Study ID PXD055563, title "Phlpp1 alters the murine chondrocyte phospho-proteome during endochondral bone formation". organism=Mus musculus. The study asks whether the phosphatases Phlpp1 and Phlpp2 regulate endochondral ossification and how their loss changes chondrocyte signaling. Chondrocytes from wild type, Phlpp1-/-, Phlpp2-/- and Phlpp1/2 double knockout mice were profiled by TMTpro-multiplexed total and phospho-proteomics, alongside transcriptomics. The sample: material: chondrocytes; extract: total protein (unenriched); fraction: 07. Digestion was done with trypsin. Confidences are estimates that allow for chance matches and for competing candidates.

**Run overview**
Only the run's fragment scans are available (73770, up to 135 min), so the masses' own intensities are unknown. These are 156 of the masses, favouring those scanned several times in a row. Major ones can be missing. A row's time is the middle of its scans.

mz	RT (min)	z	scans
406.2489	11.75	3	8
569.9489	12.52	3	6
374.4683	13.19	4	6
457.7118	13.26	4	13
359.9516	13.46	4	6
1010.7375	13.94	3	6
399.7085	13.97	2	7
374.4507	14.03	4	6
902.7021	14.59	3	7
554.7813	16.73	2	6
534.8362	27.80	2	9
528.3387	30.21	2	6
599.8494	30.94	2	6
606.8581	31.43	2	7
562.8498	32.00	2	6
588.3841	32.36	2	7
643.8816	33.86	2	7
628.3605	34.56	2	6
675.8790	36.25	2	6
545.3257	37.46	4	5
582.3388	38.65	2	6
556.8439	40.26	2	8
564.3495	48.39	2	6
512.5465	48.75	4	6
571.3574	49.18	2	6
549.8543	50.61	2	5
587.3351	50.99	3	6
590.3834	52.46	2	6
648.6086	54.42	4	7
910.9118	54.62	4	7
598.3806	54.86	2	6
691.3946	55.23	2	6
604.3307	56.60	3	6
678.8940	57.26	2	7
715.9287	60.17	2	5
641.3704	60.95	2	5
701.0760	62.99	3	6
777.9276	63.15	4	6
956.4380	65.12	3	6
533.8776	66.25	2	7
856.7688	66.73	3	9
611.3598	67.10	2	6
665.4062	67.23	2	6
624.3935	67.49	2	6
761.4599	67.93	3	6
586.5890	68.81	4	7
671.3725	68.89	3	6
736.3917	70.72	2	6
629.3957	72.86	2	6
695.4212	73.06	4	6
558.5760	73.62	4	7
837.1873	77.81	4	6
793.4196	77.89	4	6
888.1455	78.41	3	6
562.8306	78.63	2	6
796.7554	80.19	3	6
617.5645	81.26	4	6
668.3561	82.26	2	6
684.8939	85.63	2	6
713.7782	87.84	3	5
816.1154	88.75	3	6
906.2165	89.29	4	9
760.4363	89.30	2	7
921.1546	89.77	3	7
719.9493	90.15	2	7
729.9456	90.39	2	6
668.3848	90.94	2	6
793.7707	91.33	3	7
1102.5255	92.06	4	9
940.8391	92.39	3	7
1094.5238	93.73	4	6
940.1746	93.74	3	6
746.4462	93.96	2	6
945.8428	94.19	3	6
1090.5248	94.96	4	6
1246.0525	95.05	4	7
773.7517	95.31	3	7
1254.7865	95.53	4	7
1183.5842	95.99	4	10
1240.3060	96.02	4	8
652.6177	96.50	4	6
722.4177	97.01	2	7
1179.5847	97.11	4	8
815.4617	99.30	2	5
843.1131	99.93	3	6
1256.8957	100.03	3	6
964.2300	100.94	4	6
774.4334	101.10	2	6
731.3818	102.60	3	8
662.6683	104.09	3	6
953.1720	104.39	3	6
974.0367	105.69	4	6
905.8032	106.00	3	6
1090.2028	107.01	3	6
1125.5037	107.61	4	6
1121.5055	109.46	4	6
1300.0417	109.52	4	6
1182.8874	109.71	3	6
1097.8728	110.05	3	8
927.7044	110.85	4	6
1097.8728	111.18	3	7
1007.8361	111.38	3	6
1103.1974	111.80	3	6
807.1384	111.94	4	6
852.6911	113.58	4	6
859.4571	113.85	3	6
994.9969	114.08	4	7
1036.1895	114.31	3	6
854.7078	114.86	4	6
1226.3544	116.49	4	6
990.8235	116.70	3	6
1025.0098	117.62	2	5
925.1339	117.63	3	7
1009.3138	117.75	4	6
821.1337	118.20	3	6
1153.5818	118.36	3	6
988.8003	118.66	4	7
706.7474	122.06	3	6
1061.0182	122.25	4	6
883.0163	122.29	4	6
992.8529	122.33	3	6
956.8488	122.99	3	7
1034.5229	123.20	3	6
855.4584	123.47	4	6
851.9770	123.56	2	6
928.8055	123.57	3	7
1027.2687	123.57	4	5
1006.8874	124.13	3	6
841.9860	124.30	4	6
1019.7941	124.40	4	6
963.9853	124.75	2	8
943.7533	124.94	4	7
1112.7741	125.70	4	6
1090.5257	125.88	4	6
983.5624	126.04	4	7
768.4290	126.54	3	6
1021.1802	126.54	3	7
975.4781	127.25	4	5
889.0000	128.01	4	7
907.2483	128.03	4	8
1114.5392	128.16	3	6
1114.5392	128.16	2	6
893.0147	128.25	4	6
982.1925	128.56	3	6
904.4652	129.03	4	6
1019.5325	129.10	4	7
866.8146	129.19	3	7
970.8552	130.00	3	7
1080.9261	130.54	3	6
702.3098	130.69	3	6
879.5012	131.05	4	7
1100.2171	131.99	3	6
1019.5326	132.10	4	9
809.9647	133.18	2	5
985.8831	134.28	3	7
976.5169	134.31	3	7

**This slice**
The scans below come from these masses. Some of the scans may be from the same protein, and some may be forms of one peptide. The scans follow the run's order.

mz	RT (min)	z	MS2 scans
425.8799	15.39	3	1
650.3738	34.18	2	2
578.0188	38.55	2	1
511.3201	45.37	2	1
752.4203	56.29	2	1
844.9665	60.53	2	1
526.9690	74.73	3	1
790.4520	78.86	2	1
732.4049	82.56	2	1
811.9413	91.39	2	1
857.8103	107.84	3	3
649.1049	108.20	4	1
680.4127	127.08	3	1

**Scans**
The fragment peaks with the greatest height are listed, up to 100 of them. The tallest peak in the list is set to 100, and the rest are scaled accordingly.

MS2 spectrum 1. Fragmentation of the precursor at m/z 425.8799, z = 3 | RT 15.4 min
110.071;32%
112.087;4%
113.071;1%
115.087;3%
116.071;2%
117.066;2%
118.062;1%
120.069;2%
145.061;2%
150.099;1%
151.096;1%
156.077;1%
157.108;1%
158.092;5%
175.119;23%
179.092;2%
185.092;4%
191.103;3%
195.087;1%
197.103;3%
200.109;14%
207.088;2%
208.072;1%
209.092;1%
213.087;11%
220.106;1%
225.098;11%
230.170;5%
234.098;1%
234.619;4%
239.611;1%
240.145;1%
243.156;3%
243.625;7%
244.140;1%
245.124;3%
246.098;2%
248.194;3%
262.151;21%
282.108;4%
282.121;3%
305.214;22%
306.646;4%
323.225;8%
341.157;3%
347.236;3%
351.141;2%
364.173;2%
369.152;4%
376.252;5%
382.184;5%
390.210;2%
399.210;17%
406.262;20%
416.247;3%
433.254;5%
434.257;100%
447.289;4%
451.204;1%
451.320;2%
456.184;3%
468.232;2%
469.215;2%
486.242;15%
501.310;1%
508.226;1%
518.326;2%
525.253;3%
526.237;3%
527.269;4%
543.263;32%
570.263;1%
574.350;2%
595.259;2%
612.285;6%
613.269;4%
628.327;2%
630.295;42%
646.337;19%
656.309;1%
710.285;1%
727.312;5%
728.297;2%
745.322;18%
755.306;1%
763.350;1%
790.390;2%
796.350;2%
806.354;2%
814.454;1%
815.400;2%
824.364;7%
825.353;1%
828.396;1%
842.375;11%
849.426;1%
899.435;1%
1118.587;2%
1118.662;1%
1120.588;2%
Proposed peptide: [TMTpro]-EPDSGSHSR (0.99)
From: WW domain-containing transcription regulator protein 1 (Wwtr1, Q9EPK5)
Peaks accounted for:
175.119: y1
262.151: y2
399.210: y3
200.109: y3++
486.242: y4
243.625: y4++
543.263: y5
630.295: y6
745.322: y7
842.375: y8
434.257: b1
646.337: b3
790.390: b5
157.108: y1-H2O
158.092: y1-NH3
244.140: y2-H2O
245.124: y2-NH3
382.184: y3-NH3
191.103: y3-H2O++
468.232: y4-H2O
469.215: y4-NH3
234.619: y4-H2O++
525.253: y5-H2O
526.237: y5-NH3
612.285: y6-H2O
613.269: y6-NH3
306.646: y6-H2O++
727.312: y7-H2O
728.297: y7-NH3
824.364: y8-H2O
825.353: y8-NH3
628.327: b3-H2O
406.262: a1
117.066: SG-CO internal
145.061: SG internal
185.092: PD-CO internal
197.103: SH-CO internal
207.088: SH-H2O internal
213.087: PD internal
225.098: SH internal
282.121: GSH internal
369.152: SGSH internal
110.071: Imm-H
112.087: Imm-R-NH3
305.214: whole tag

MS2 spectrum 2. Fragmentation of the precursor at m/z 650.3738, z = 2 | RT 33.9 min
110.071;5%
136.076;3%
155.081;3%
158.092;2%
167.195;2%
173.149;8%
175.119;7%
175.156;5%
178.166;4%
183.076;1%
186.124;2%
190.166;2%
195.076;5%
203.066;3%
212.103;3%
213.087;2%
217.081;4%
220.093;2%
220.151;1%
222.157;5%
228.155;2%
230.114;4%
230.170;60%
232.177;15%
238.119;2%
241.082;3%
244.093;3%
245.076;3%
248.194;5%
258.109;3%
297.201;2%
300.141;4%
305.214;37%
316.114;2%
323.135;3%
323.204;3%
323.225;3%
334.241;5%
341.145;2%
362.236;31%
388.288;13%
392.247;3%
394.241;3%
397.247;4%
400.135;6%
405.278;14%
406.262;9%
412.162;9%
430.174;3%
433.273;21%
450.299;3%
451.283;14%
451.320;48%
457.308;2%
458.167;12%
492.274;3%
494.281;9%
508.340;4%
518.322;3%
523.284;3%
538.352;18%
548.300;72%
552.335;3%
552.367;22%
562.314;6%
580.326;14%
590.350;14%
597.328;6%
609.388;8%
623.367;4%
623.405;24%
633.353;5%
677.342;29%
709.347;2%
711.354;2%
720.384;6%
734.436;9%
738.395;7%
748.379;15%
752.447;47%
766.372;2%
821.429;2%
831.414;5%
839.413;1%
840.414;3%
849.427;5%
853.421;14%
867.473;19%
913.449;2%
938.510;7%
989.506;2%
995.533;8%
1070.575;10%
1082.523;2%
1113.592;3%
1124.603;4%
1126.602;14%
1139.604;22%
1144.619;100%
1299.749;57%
Proposed peptide: [TMTpro]-GAN[Deamidated]EATK[TMTpro] (0.99)
From: NHP2-like protein 1 (Snu13, Q9D0T1)
Peaks accounted for:
451.320: y1
552.367: y2
623.405: y3
752.447: y4
867.473: y5
938.510: y6
362.236: b1
433.273: b2
548.300: b3
677.342: b4
748.379: b5
849.427: b6
734.436: y4-H2O
831.414: b6-H2O
334.241: a1
405.278: a2
720.384: a5
821.429: a6
316.114: AN[Deamidated]E internal
305.214: whole tag

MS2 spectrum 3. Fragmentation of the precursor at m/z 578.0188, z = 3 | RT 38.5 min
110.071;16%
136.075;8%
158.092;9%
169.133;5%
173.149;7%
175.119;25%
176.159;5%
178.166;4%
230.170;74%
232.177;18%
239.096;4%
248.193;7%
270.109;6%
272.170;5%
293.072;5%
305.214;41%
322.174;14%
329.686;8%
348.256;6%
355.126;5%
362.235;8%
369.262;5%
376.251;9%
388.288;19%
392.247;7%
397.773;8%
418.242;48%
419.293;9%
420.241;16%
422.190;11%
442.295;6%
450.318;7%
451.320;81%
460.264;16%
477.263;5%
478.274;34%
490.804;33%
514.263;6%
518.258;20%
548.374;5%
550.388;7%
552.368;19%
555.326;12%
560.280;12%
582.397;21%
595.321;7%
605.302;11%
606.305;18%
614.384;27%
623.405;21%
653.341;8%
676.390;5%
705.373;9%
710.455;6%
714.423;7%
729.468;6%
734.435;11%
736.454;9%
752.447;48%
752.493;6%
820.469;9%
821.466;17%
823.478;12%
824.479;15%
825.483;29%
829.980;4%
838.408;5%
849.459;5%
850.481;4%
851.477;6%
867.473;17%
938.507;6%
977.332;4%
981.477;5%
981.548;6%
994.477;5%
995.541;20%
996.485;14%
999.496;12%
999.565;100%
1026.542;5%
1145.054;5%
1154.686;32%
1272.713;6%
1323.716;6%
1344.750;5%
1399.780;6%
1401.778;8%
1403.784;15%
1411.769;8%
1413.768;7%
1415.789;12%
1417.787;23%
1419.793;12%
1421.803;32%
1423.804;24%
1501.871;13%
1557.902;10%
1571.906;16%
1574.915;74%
Compared with scan 2, this peptide measures about 432.30 Da heavier. Shared peaks include that scan's y1, y2, y3, y4, y5 and y6.
Proposed peptide: [TMTpro]-K[TMTpro]GAN[Deamidated]EATK[TMTpro] (0.99)
From: NHP2-like protein 1 (Snu13, Q9D0T1)
Peaks accounted for:
451.320: y1
552.368: y2
623.405: y3
752.447: y4
867.473: y5
938.507: y6
995.541: y7
369.262: b1++
397.773: b2++
490.804: b4++
555.326: b5++
734.435: y4-H2O
849.459: y5-H2O
305.214: whole tag

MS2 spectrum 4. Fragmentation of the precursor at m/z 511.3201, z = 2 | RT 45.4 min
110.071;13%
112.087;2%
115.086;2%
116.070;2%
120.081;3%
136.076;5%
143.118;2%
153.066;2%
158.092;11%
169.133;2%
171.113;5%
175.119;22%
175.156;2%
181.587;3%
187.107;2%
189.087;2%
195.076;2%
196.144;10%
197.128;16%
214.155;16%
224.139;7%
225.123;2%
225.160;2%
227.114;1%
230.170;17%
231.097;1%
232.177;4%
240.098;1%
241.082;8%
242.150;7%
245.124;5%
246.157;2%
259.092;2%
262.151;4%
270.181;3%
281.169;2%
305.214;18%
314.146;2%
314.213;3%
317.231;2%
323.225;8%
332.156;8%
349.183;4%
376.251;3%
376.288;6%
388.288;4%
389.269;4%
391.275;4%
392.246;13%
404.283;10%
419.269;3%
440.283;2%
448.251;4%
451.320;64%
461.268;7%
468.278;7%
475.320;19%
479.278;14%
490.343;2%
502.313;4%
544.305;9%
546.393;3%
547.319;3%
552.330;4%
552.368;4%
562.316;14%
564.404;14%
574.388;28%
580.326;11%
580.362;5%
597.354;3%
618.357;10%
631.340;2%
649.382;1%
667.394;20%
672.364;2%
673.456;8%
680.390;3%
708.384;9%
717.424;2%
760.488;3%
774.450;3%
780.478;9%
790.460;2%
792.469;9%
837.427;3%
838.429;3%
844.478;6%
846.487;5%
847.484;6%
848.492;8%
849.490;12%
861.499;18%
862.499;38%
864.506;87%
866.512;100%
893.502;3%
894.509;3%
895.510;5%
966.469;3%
Proposed peptide: [TMTpro]-VAVVSSR (0.99)
From: BolA-like protein 1 (Bola1, Q9D8S9)
Peaks accounted for:
175.119: y1
262.151: y2
349.183: y3
448.251: y4
547.319: y5
618.357: y6
404.283: b1
475.320: b2
574.388: b3
673.456: b4
760.488: b5
158.092: y1-NH3
245.124: y2-NH3
332.156: y3-NH3
376.288: a1
546.393: a3
502.313: p-H2O++
112.087: Imm-R-NH3
305.214: whole tag

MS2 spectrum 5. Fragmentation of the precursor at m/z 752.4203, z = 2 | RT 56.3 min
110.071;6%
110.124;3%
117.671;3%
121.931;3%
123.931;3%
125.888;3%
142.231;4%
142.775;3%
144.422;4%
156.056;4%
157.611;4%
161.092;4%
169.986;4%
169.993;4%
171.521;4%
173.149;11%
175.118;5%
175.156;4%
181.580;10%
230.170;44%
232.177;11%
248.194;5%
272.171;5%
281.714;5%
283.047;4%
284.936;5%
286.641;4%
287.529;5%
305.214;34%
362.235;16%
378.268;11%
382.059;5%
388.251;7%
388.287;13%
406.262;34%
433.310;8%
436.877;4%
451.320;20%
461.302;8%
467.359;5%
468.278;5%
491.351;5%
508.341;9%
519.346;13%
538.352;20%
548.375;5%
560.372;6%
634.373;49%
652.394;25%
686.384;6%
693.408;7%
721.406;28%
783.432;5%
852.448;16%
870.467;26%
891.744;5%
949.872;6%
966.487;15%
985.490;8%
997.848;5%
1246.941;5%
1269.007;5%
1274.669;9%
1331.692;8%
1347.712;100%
Proposed peptide: [TMTpro]-TLDSMNSK[TMTpro] (0.99)
From: Glycogen [starch] synthase, muscle (Gys1, Q9Z1E4)
Peaks accounted for:
451.320: y1
538.352: y2
652.394: y3
783.432: y4
870.467: y5
985.490: y6
406.262: b1
519.346: b2
634.373: b3
721.406: b4
852.448: b5
966.487: b6
433.310: y1-H2O
378.268: a1
491.351: a2
693.408: a4
305.214: whole tag

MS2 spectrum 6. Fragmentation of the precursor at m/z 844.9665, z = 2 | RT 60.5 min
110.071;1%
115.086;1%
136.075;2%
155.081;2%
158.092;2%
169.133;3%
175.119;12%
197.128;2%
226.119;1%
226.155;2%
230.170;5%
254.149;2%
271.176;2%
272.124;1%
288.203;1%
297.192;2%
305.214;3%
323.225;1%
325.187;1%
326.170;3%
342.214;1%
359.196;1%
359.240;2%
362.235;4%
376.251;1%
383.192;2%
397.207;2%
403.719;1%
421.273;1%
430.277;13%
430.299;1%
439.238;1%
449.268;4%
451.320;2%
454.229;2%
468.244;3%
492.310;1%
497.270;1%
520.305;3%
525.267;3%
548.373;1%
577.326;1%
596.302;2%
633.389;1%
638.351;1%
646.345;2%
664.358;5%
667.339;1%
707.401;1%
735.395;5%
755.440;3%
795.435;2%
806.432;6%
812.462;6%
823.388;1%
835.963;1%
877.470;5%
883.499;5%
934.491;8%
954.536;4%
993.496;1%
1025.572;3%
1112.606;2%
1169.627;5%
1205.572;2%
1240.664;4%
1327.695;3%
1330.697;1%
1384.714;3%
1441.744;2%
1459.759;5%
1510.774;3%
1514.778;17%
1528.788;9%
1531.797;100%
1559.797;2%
Proposed peptide: [TMTpro]-GSAGSAAAGPVEAAIR (0.99)
From: BolA-like protein 1 (Bola1, Q9D8S9)
Peaks accounted for:
175.119: y1
288.203: y2
359.240: y3
430.277: y4
755.440: y7
812.462: y8
883.499: y9
954.536: y10
1025.572: y11
1112.606: y12
1169.627: y13
1240.664: y14
1327.695: y15
362.235: b1
449.268: b2
520.305: b3
577.326: b4
664.358: b5
735.395: b6
806.432: b7
877.470: b8
934.491: b9
1330.697: b13
158.092: y1-NH3
271.176: y2-NH3
342.214: y3-NH3
795.435: y8-NH3
646.345: b5-H2O
421.273: a2
492.310: a3
707.401: a6
835.963: p-H2O++
226.119: AGP internal
254.149: GPV internal
272.124: EAA internal
325.187: AGPV internal
326.170: PVE internal
383.192: GPVE internal
397.207: PVEA internal
468.244: PVEAA internal
305.214: whole tag

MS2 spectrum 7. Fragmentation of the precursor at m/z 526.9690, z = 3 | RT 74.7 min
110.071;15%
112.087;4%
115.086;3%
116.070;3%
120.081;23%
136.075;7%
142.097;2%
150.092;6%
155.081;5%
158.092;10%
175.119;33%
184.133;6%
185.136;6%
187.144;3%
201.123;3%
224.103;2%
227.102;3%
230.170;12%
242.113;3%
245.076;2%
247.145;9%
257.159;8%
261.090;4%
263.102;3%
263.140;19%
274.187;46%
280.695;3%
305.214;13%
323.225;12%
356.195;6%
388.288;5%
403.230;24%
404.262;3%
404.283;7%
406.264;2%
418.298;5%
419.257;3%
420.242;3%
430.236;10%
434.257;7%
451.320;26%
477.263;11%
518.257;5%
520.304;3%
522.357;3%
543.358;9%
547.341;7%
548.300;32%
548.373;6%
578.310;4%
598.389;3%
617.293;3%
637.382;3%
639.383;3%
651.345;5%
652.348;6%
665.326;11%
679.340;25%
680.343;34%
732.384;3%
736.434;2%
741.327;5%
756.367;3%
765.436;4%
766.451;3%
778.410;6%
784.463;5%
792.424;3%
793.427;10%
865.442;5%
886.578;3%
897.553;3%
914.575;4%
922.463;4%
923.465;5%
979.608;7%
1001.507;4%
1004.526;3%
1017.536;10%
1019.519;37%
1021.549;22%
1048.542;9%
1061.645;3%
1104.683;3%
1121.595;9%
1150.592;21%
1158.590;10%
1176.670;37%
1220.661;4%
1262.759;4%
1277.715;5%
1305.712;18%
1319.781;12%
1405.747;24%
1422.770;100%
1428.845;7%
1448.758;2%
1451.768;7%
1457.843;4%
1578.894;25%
Proposed peptide: [TMTpro]-VRPGSLFDEVR (0.99)
From: NK-tumor recognition protein (Nktr, P30415)
Peaks accounted for:
175.119: y1
274.187: y2
403.230: y3
518.257: y4
665.326: y5
778.410: y6
865.442: y7
922.463: y8
1019.519: y9
404.283: b1
280.695: b2++
914.575: b6
1061.645: b7
1176.670: b8
1305.712: b9
158.092: y1-NH3
257.159: y2-NH3
1001.507: y9-H2O
1158.590: y10-NH3
543.358: b2-NH3
784.463: b5-NH3
897.553: b6-NH3
886.578: a6
1277.715: a9
1578.894: p
224.103: PGS-H2O internal
242.113: PGS internal
617.293: PGSLFD internal
112.087: Imm-R-NH3
120.081: Imm-F
305.214: whole tag

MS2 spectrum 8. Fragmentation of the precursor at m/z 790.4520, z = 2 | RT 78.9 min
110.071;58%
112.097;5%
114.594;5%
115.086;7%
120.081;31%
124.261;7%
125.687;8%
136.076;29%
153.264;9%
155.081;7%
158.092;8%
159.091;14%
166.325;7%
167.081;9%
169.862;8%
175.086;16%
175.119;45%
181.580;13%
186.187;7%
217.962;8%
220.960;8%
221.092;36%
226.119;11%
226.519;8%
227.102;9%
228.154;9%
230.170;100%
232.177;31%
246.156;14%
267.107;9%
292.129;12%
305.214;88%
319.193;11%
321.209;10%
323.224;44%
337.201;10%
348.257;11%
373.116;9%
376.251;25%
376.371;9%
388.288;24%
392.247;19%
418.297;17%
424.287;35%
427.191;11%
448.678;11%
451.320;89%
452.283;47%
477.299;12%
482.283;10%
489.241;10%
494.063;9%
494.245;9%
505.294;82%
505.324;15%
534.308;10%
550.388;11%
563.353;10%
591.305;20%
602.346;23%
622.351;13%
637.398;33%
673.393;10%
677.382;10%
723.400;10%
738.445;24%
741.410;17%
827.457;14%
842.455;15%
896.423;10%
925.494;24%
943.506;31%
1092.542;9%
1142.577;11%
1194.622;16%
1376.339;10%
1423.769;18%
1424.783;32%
Proposed peptide: [TMTpro]-FTSTTTWK[TMTpro] (0.95)
From: Insulin-like growth factor 1 receptor (Igf1r, Q60751)
Peaks accounted for:
451.320: y1
637.398: y2
738.445: y3
452.283: b1
741.410: b4
842.455: b5
943.506: b6
622.351: b3-H2O
723.400: b4-H2O
925.494: b6-H2O
424.287: a1
120.081: Imm-F
159.091: Imm-W
305.214: whole tag

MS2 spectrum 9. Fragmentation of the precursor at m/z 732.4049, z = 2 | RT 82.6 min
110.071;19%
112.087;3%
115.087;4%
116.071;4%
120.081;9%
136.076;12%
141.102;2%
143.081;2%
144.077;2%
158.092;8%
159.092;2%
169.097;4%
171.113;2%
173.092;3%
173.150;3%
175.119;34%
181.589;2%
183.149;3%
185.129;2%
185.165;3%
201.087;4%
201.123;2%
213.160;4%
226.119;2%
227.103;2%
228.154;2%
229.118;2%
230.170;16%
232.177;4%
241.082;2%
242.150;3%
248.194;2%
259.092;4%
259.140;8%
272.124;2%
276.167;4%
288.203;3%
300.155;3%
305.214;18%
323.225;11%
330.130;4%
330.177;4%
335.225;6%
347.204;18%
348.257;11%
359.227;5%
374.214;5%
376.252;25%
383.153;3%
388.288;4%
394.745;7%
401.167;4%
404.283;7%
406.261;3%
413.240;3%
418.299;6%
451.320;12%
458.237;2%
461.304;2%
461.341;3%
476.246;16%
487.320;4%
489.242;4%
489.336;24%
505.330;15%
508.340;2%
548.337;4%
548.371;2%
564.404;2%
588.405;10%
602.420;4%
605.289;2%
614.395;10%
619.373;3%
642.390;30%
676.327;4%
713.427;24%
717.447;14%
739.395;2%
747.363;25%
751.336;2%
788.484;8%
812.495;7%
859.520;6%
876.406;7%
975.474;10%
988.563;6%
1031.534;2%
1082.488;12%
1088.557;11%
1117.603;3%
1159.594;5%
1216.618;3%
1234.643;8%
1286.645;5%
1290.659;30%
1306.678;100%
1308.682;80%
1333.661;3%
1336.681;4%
Proposed peptide: [TMTpro]-ALVEAAEEATR (0.99)
From: E3 ubiquitin-protein ligase TRIM56 (Trim56, Q80VI1)
Peaks accounted for:
175.119: y1
276.167: y2
347.204: y3
476.246: y4
605.289: y5
676.327: y6
747.363: y7
876.406: y8
975.474: y9
1088.557: y10
376.252: b1
489.336: b2
588.405: b3
717.447: b4
788.484: b5
859.520: b6
988.563: b7
1117.603: b8
158.092: y1-NH3
259.140: y2-NH3
330.177: y3-NH3
458.237: y4-H2O
348.257: a1
461.341: a2
272.124: EAA internal
300.155: VEA internal
330.130: AEE internal
401.167: EAAE internal
413.240: LVEA internal
112.087: Imm-R-NH3
305.214: whole tag

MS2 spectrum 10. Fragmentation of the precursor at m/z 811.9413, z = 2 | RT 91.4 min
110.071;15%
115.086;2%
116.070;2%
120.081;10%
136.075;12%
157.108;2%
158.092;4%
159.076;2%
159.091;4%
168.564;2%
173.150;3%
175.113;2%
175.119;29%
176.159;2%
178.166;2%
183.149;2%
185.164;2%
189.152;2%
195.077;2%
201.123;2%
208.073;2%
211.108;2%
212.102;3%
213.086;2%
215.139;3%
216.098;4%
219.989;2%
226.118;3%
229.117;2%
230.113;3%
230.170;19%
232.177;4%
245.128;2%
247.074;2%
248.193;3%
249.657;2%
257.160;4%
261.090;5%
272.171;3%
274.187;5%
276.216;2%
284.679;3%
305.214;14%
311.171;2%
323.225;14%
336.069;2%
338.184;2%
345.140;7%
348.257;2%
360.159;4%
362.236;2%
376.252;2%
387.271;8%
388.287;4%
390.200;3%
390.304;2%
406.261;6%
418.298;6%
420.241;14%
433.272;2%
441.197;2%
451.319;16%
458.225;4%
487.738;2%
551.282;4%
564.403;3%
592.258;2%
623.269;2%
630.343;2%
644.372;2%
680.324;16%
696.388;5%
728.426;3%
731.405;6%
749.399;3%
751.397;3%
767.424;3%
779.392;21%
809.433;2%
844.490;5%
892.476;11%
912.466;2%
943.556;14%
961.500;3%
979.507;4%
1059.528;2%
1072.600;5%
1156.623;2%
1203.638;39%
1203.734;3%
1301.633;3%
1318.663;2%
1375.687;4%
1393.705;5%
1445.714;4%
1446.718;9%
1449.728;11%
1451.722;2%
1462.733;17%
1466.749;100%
Proposed peptide: [TMTpro]-DMEVLSQEIVR (0.99)
From: GRIP1-associated protein 1 (Gripap1, Q8VD04)
Peaks accounted for:
175.119: y1
274.187: y2
387.271: y3
644.372: y5
731.405: y6
844.490: y7
943.556: y8
1072.600: y9
1203.638: y10
420.241: b1
551.282: b2
680.324: b3
779.392: b4
892.476: b5
979.507: b6
157.108: y1-H2O
158.092: y1-NH3
257.160: y2-NH3
961.500: b6-H2O
751.397: a4
345.140: SQE internal
360.159: MEV internal
458.225: LSQE internal
305.214: whole tag

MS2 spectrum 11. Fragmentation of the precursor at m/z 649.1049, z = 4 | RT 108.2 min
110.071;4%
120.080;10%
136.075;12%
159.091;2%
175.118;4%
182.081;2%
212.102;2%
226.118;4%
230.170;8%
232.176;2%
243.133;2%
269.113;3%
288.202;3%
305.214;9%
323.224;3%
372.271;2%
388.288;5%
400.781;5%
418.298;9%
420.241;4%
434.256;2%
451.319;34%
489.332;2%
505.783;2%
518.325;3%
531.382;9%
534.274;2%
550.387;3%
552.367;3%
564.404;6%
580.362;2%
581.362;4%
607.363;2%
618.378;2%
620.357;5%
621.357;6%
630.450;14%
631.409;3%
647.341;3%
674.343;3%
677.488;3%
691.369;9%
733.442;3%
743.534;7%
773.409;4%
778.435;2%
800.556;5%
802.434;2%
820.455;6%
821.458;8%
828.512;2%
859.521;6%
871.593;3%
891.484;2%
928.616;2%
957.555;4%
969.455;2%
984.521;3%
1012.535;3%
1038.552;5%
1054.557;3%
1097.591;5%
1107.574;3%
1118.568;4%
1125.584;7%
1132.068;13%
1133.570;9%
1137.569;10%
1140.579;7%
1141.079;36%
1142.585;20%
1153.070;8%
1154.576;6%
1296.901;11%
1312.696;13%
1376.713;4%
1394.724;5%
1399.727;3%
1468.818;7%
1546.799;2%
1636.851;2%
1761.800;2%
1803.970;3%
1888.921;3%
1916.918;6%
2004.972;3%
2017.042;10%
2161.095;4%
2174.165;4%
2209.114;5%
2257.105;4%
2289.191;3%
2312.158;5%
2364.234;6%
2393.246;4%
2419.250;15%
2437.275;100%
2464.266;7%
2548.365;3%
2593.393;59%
Proposed peptide: [TMTpro]-DRDVTFSPATIEEELIK[TMTpro], carrying a sodium ion in place of a proton (+21.982 Da) at an undetermined site (0.90)
From: Mesencephalic astrocyte-derived neurotrophic factor (Manf, Q9CXI5)
Peaks accounted for:
451.319: y1
564.404: y2
677.488: y3
828.512: y4
957.555: y5
1468.818: y10
778.435: y11++
1803.970: y13
2174.165: y16
420.241: b1
691.369: b3
891.484: b5
1038.552: b6
1125.584: b7
647.341: b9++
1394.724: b10
1636.851: b12
1916.918: b14
674.343: b3-NH3
773.409: b4-NH3
1107.574: b7-H2O
1376.713: b10-H2O
1097.591: a7
1888.921: a14
2593.393: p
120.080: Imm-F
305.214: whole tag

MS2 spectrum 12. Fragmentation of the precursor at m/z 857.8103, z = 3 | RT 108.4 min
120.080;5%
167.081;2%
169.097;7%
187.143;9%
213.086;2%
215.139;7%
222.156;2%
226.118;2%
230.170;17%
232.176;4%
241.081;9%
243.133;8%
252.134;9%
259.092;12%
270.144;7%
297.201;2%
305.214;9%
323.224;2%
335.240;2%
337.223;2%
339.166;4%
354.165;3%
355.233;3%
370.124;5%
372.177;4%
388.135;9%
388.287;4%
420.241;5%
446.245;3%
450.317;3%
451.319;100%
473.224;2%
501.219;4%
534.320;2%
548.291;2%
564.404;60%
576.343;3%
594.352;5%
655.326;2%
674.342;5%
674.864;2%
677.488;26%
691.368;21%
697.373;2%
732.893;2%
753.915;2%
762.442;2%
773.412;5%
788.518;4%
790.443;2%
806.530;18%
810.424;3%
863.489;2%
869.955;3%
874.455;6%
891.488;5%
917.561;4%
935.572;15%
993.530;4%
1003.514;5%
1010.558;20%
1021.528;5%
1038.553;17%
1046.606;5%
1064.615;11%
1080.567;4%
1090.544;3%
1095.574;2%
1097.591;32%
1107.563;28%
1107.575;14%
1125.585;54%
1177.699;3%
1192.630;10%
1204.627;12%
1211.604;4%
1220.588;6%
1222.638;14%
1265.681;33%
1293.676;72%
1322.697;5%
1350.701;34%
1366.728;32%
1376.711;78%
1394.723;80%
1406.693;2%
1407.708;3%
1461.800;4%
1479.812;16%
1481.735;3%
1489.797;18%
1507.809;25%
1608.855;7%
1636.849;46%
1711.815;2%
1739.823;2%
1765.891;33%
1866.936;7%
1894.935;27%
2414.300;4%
Relative to scan 11, the neutral mass is about 21.98 Da lighter. Shared peaks include scan 11's b5, b6, b7, b10, b12, y1, y2 and y3. Shifted by that mass: that scan's b14 to 1894.935, y4 to 806.530, y5 to 935.572.
Proposed peptide: [TMTpro]-DRDVTFSPATIEEELIK[TMTpro] (0.99)
From: Mesencephalic astrocyte-derived neurotrophic factor (Manf, Q9CXI5)
Peaks accounted for:
451.319: y1
564.404: y2
677.488: y3
806.530: y4
935.572: y5
1064.615: y6
1177.699: y7
420.241: b1
576.343: b2
691.368: b3
790.443: b4
891.488: b5
446.245: b5++
1038.553: b6
1125.585: b7
1222.638: b8
1293.676: b9
1394.723: b10
1507.809: b11
1636.849: b12
1765.891: b13
1894.935: b14
788.518: y4-H2O
917.561: y5-H2O
1046.606: y6-H2O
674.342: b3-NH3
773.412: b4-NH3
874.455: b5-NH3
1021.528: b6-NH3
1107.575: b7-H2O
1204.627: b8-H2O
1376.711: b10-H2O
1489.797: b11-H2O
762.442: a4
863.489: a5
1010.558: a6
1097.591: a7
1265.681: a9
1366.728: a10
1479.812: a11
1608.855: a12
1866.936: a14
169.097: PA internal
187.143: TI-CO internal
215.139: TI internal
241.081: EE-H2O internal
243.133: IE internal
252.134: PAT-H2O internal
259.092: EE internal
270.144: PAT internal
354.165: IEE-H2O internal
370.124: EEE-H2O internal
372.177: IEE internal
388.135: EEE internal
473.224: TIEE internal
501.219: IEEE internal
120.080: Imm-F
305.214: whole tag

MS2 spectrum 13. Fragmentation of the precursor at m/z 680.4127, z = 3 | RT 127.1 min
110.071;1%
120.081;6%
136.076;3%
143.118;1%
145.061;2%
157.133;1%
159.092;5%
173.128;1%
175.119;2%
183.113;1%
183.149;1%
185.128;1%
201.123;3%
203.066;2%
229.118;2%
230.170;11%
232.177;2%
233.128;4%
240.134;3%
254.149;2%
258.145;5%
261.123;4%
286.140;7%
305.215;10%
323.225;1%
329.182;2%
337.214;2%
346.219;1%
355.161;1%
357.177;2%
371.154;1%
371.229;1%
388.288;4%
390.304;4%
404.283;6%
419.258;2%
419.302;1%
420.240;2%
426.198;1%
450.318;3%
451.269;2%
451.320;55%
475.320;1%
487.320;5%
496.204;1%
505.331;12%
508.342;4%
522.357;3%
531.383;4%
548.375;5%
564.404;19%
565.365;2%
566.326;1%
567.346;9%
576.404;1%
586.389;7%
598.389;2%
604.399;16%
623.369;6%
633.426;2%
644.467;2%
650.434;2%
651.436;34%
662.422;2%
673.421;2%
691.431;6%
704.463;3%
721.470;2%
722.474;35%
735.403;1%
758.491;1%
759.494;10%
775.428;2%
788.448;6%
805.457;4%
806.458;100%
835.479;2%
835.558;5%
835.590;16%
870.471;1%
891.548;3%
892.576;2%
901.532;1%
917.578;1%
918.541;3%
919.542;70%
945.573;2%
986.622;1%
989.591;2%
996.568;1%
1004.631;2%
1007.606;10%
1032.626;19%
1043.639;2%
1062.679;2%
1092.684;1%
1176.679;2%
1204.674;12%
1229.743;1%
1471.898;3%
Proposed peptide: [TMTpro]-ISVSDLIN[Deamidated]GIASLK[TMTpro] (0.99)
From: Leukocyte surface antigen CD47 (Cd47, Q61735)
Peaks accounted for:
451.320: y1
564.404: y2
651.436: y3
722.474: y4
835.558: y5
892.576: y6
1007.606: y7
505.331: b2
604.399: b3
691.431: b4
806.458: b5
919.542: b6
1032.626: b7
1204.674: b9
633.426: y3-H2O
704.463: y4-H2O
989.591: y7-H2O
487.320: b2-H2O
586.389: b3-H2O
673.421: b4-H2O
788.448: b5-H2O
901.532: b6-H2O
390.304: a1
576.404: a3
891.548: a6
1004.631: a7
1176.679: a9
157.133: IA-CO internal
173.128: SL-CO internal
183.113: SL-H2O internal
185.128: IA internal
201.123: SL internal
203.066: SD internal
229.118: DL internal
286.140: IN[Deamidated]G internal
329.182: GIAS internal
357.177: N[Deamidated]GIA internal
305.215: whole tag

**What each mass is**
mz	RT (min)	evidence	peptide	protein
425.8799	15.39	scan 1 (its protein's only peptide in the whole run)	[TMTpro]-EPDSGSHSR	Wwtr1 (rests on one peptide)
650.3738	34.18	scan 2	[TMTpro]-GAN[Deamidated]EATK[TMTpro]	Snu13
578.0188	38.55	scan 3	[TMTpro]-K[TMTpro]GAN[Deamidated]EATK[TMTpro]	Snu13
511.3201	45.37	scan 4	[TMTpro]-VAVVSSR	Bola1
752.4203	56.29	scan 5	[TMTpro]-TLDSMNSK[TMTpro]	Gys1
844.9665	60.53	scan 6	[TMTpro]-GSAGSAAAGPVEAAIR	Bola1
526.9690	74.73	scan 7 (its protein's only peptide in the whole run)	[TMTpro]-VRPGSLFDEVR	Nktr (rests on one peptide)
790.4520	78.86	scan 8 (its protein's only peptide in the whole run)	[TMTpro]-FTSTTTWK[TMTpro]	Igf1r (rests on one peptide)
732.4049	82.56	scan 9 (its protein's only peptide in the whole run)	[TMTpro]-ALVEAAEEATR	Trim56 (rests on one peptide)
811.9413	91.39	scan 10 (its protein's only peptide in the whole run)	[TMTpro]-DMEVLSQEIVR	Gripap1 (rests on one peptide)
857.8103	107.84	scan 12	[TMTpro]-DRDVTFSPATIEEELIK[TMTpro]	Manf
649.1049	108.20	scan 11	[TMTpro]-DRDVTFSPATIEEELIK[TMTpro] and a sodium ion in place of a proton (+21.982 Da), position not fixed by the fragments	Manf
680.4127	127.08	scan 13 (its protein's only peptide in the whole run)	[TMTpro]-ISVSDLIN[Deamidated]GIASLK[TMTpro]	Cd47 (rests on one peptide)

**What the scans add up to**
- Scans 2 and 3: 2 peptides of NHP2-like protein 1 (Snu13, Q9D0T1). These scans cover residues 37-44 of its 128 residues.
- Scans 4 and 6: 2 peptides of BolA-like protein 1 (Bola1, Q9D8S9). These scans cover residues 22-37 and 70-76 of its 137 residues.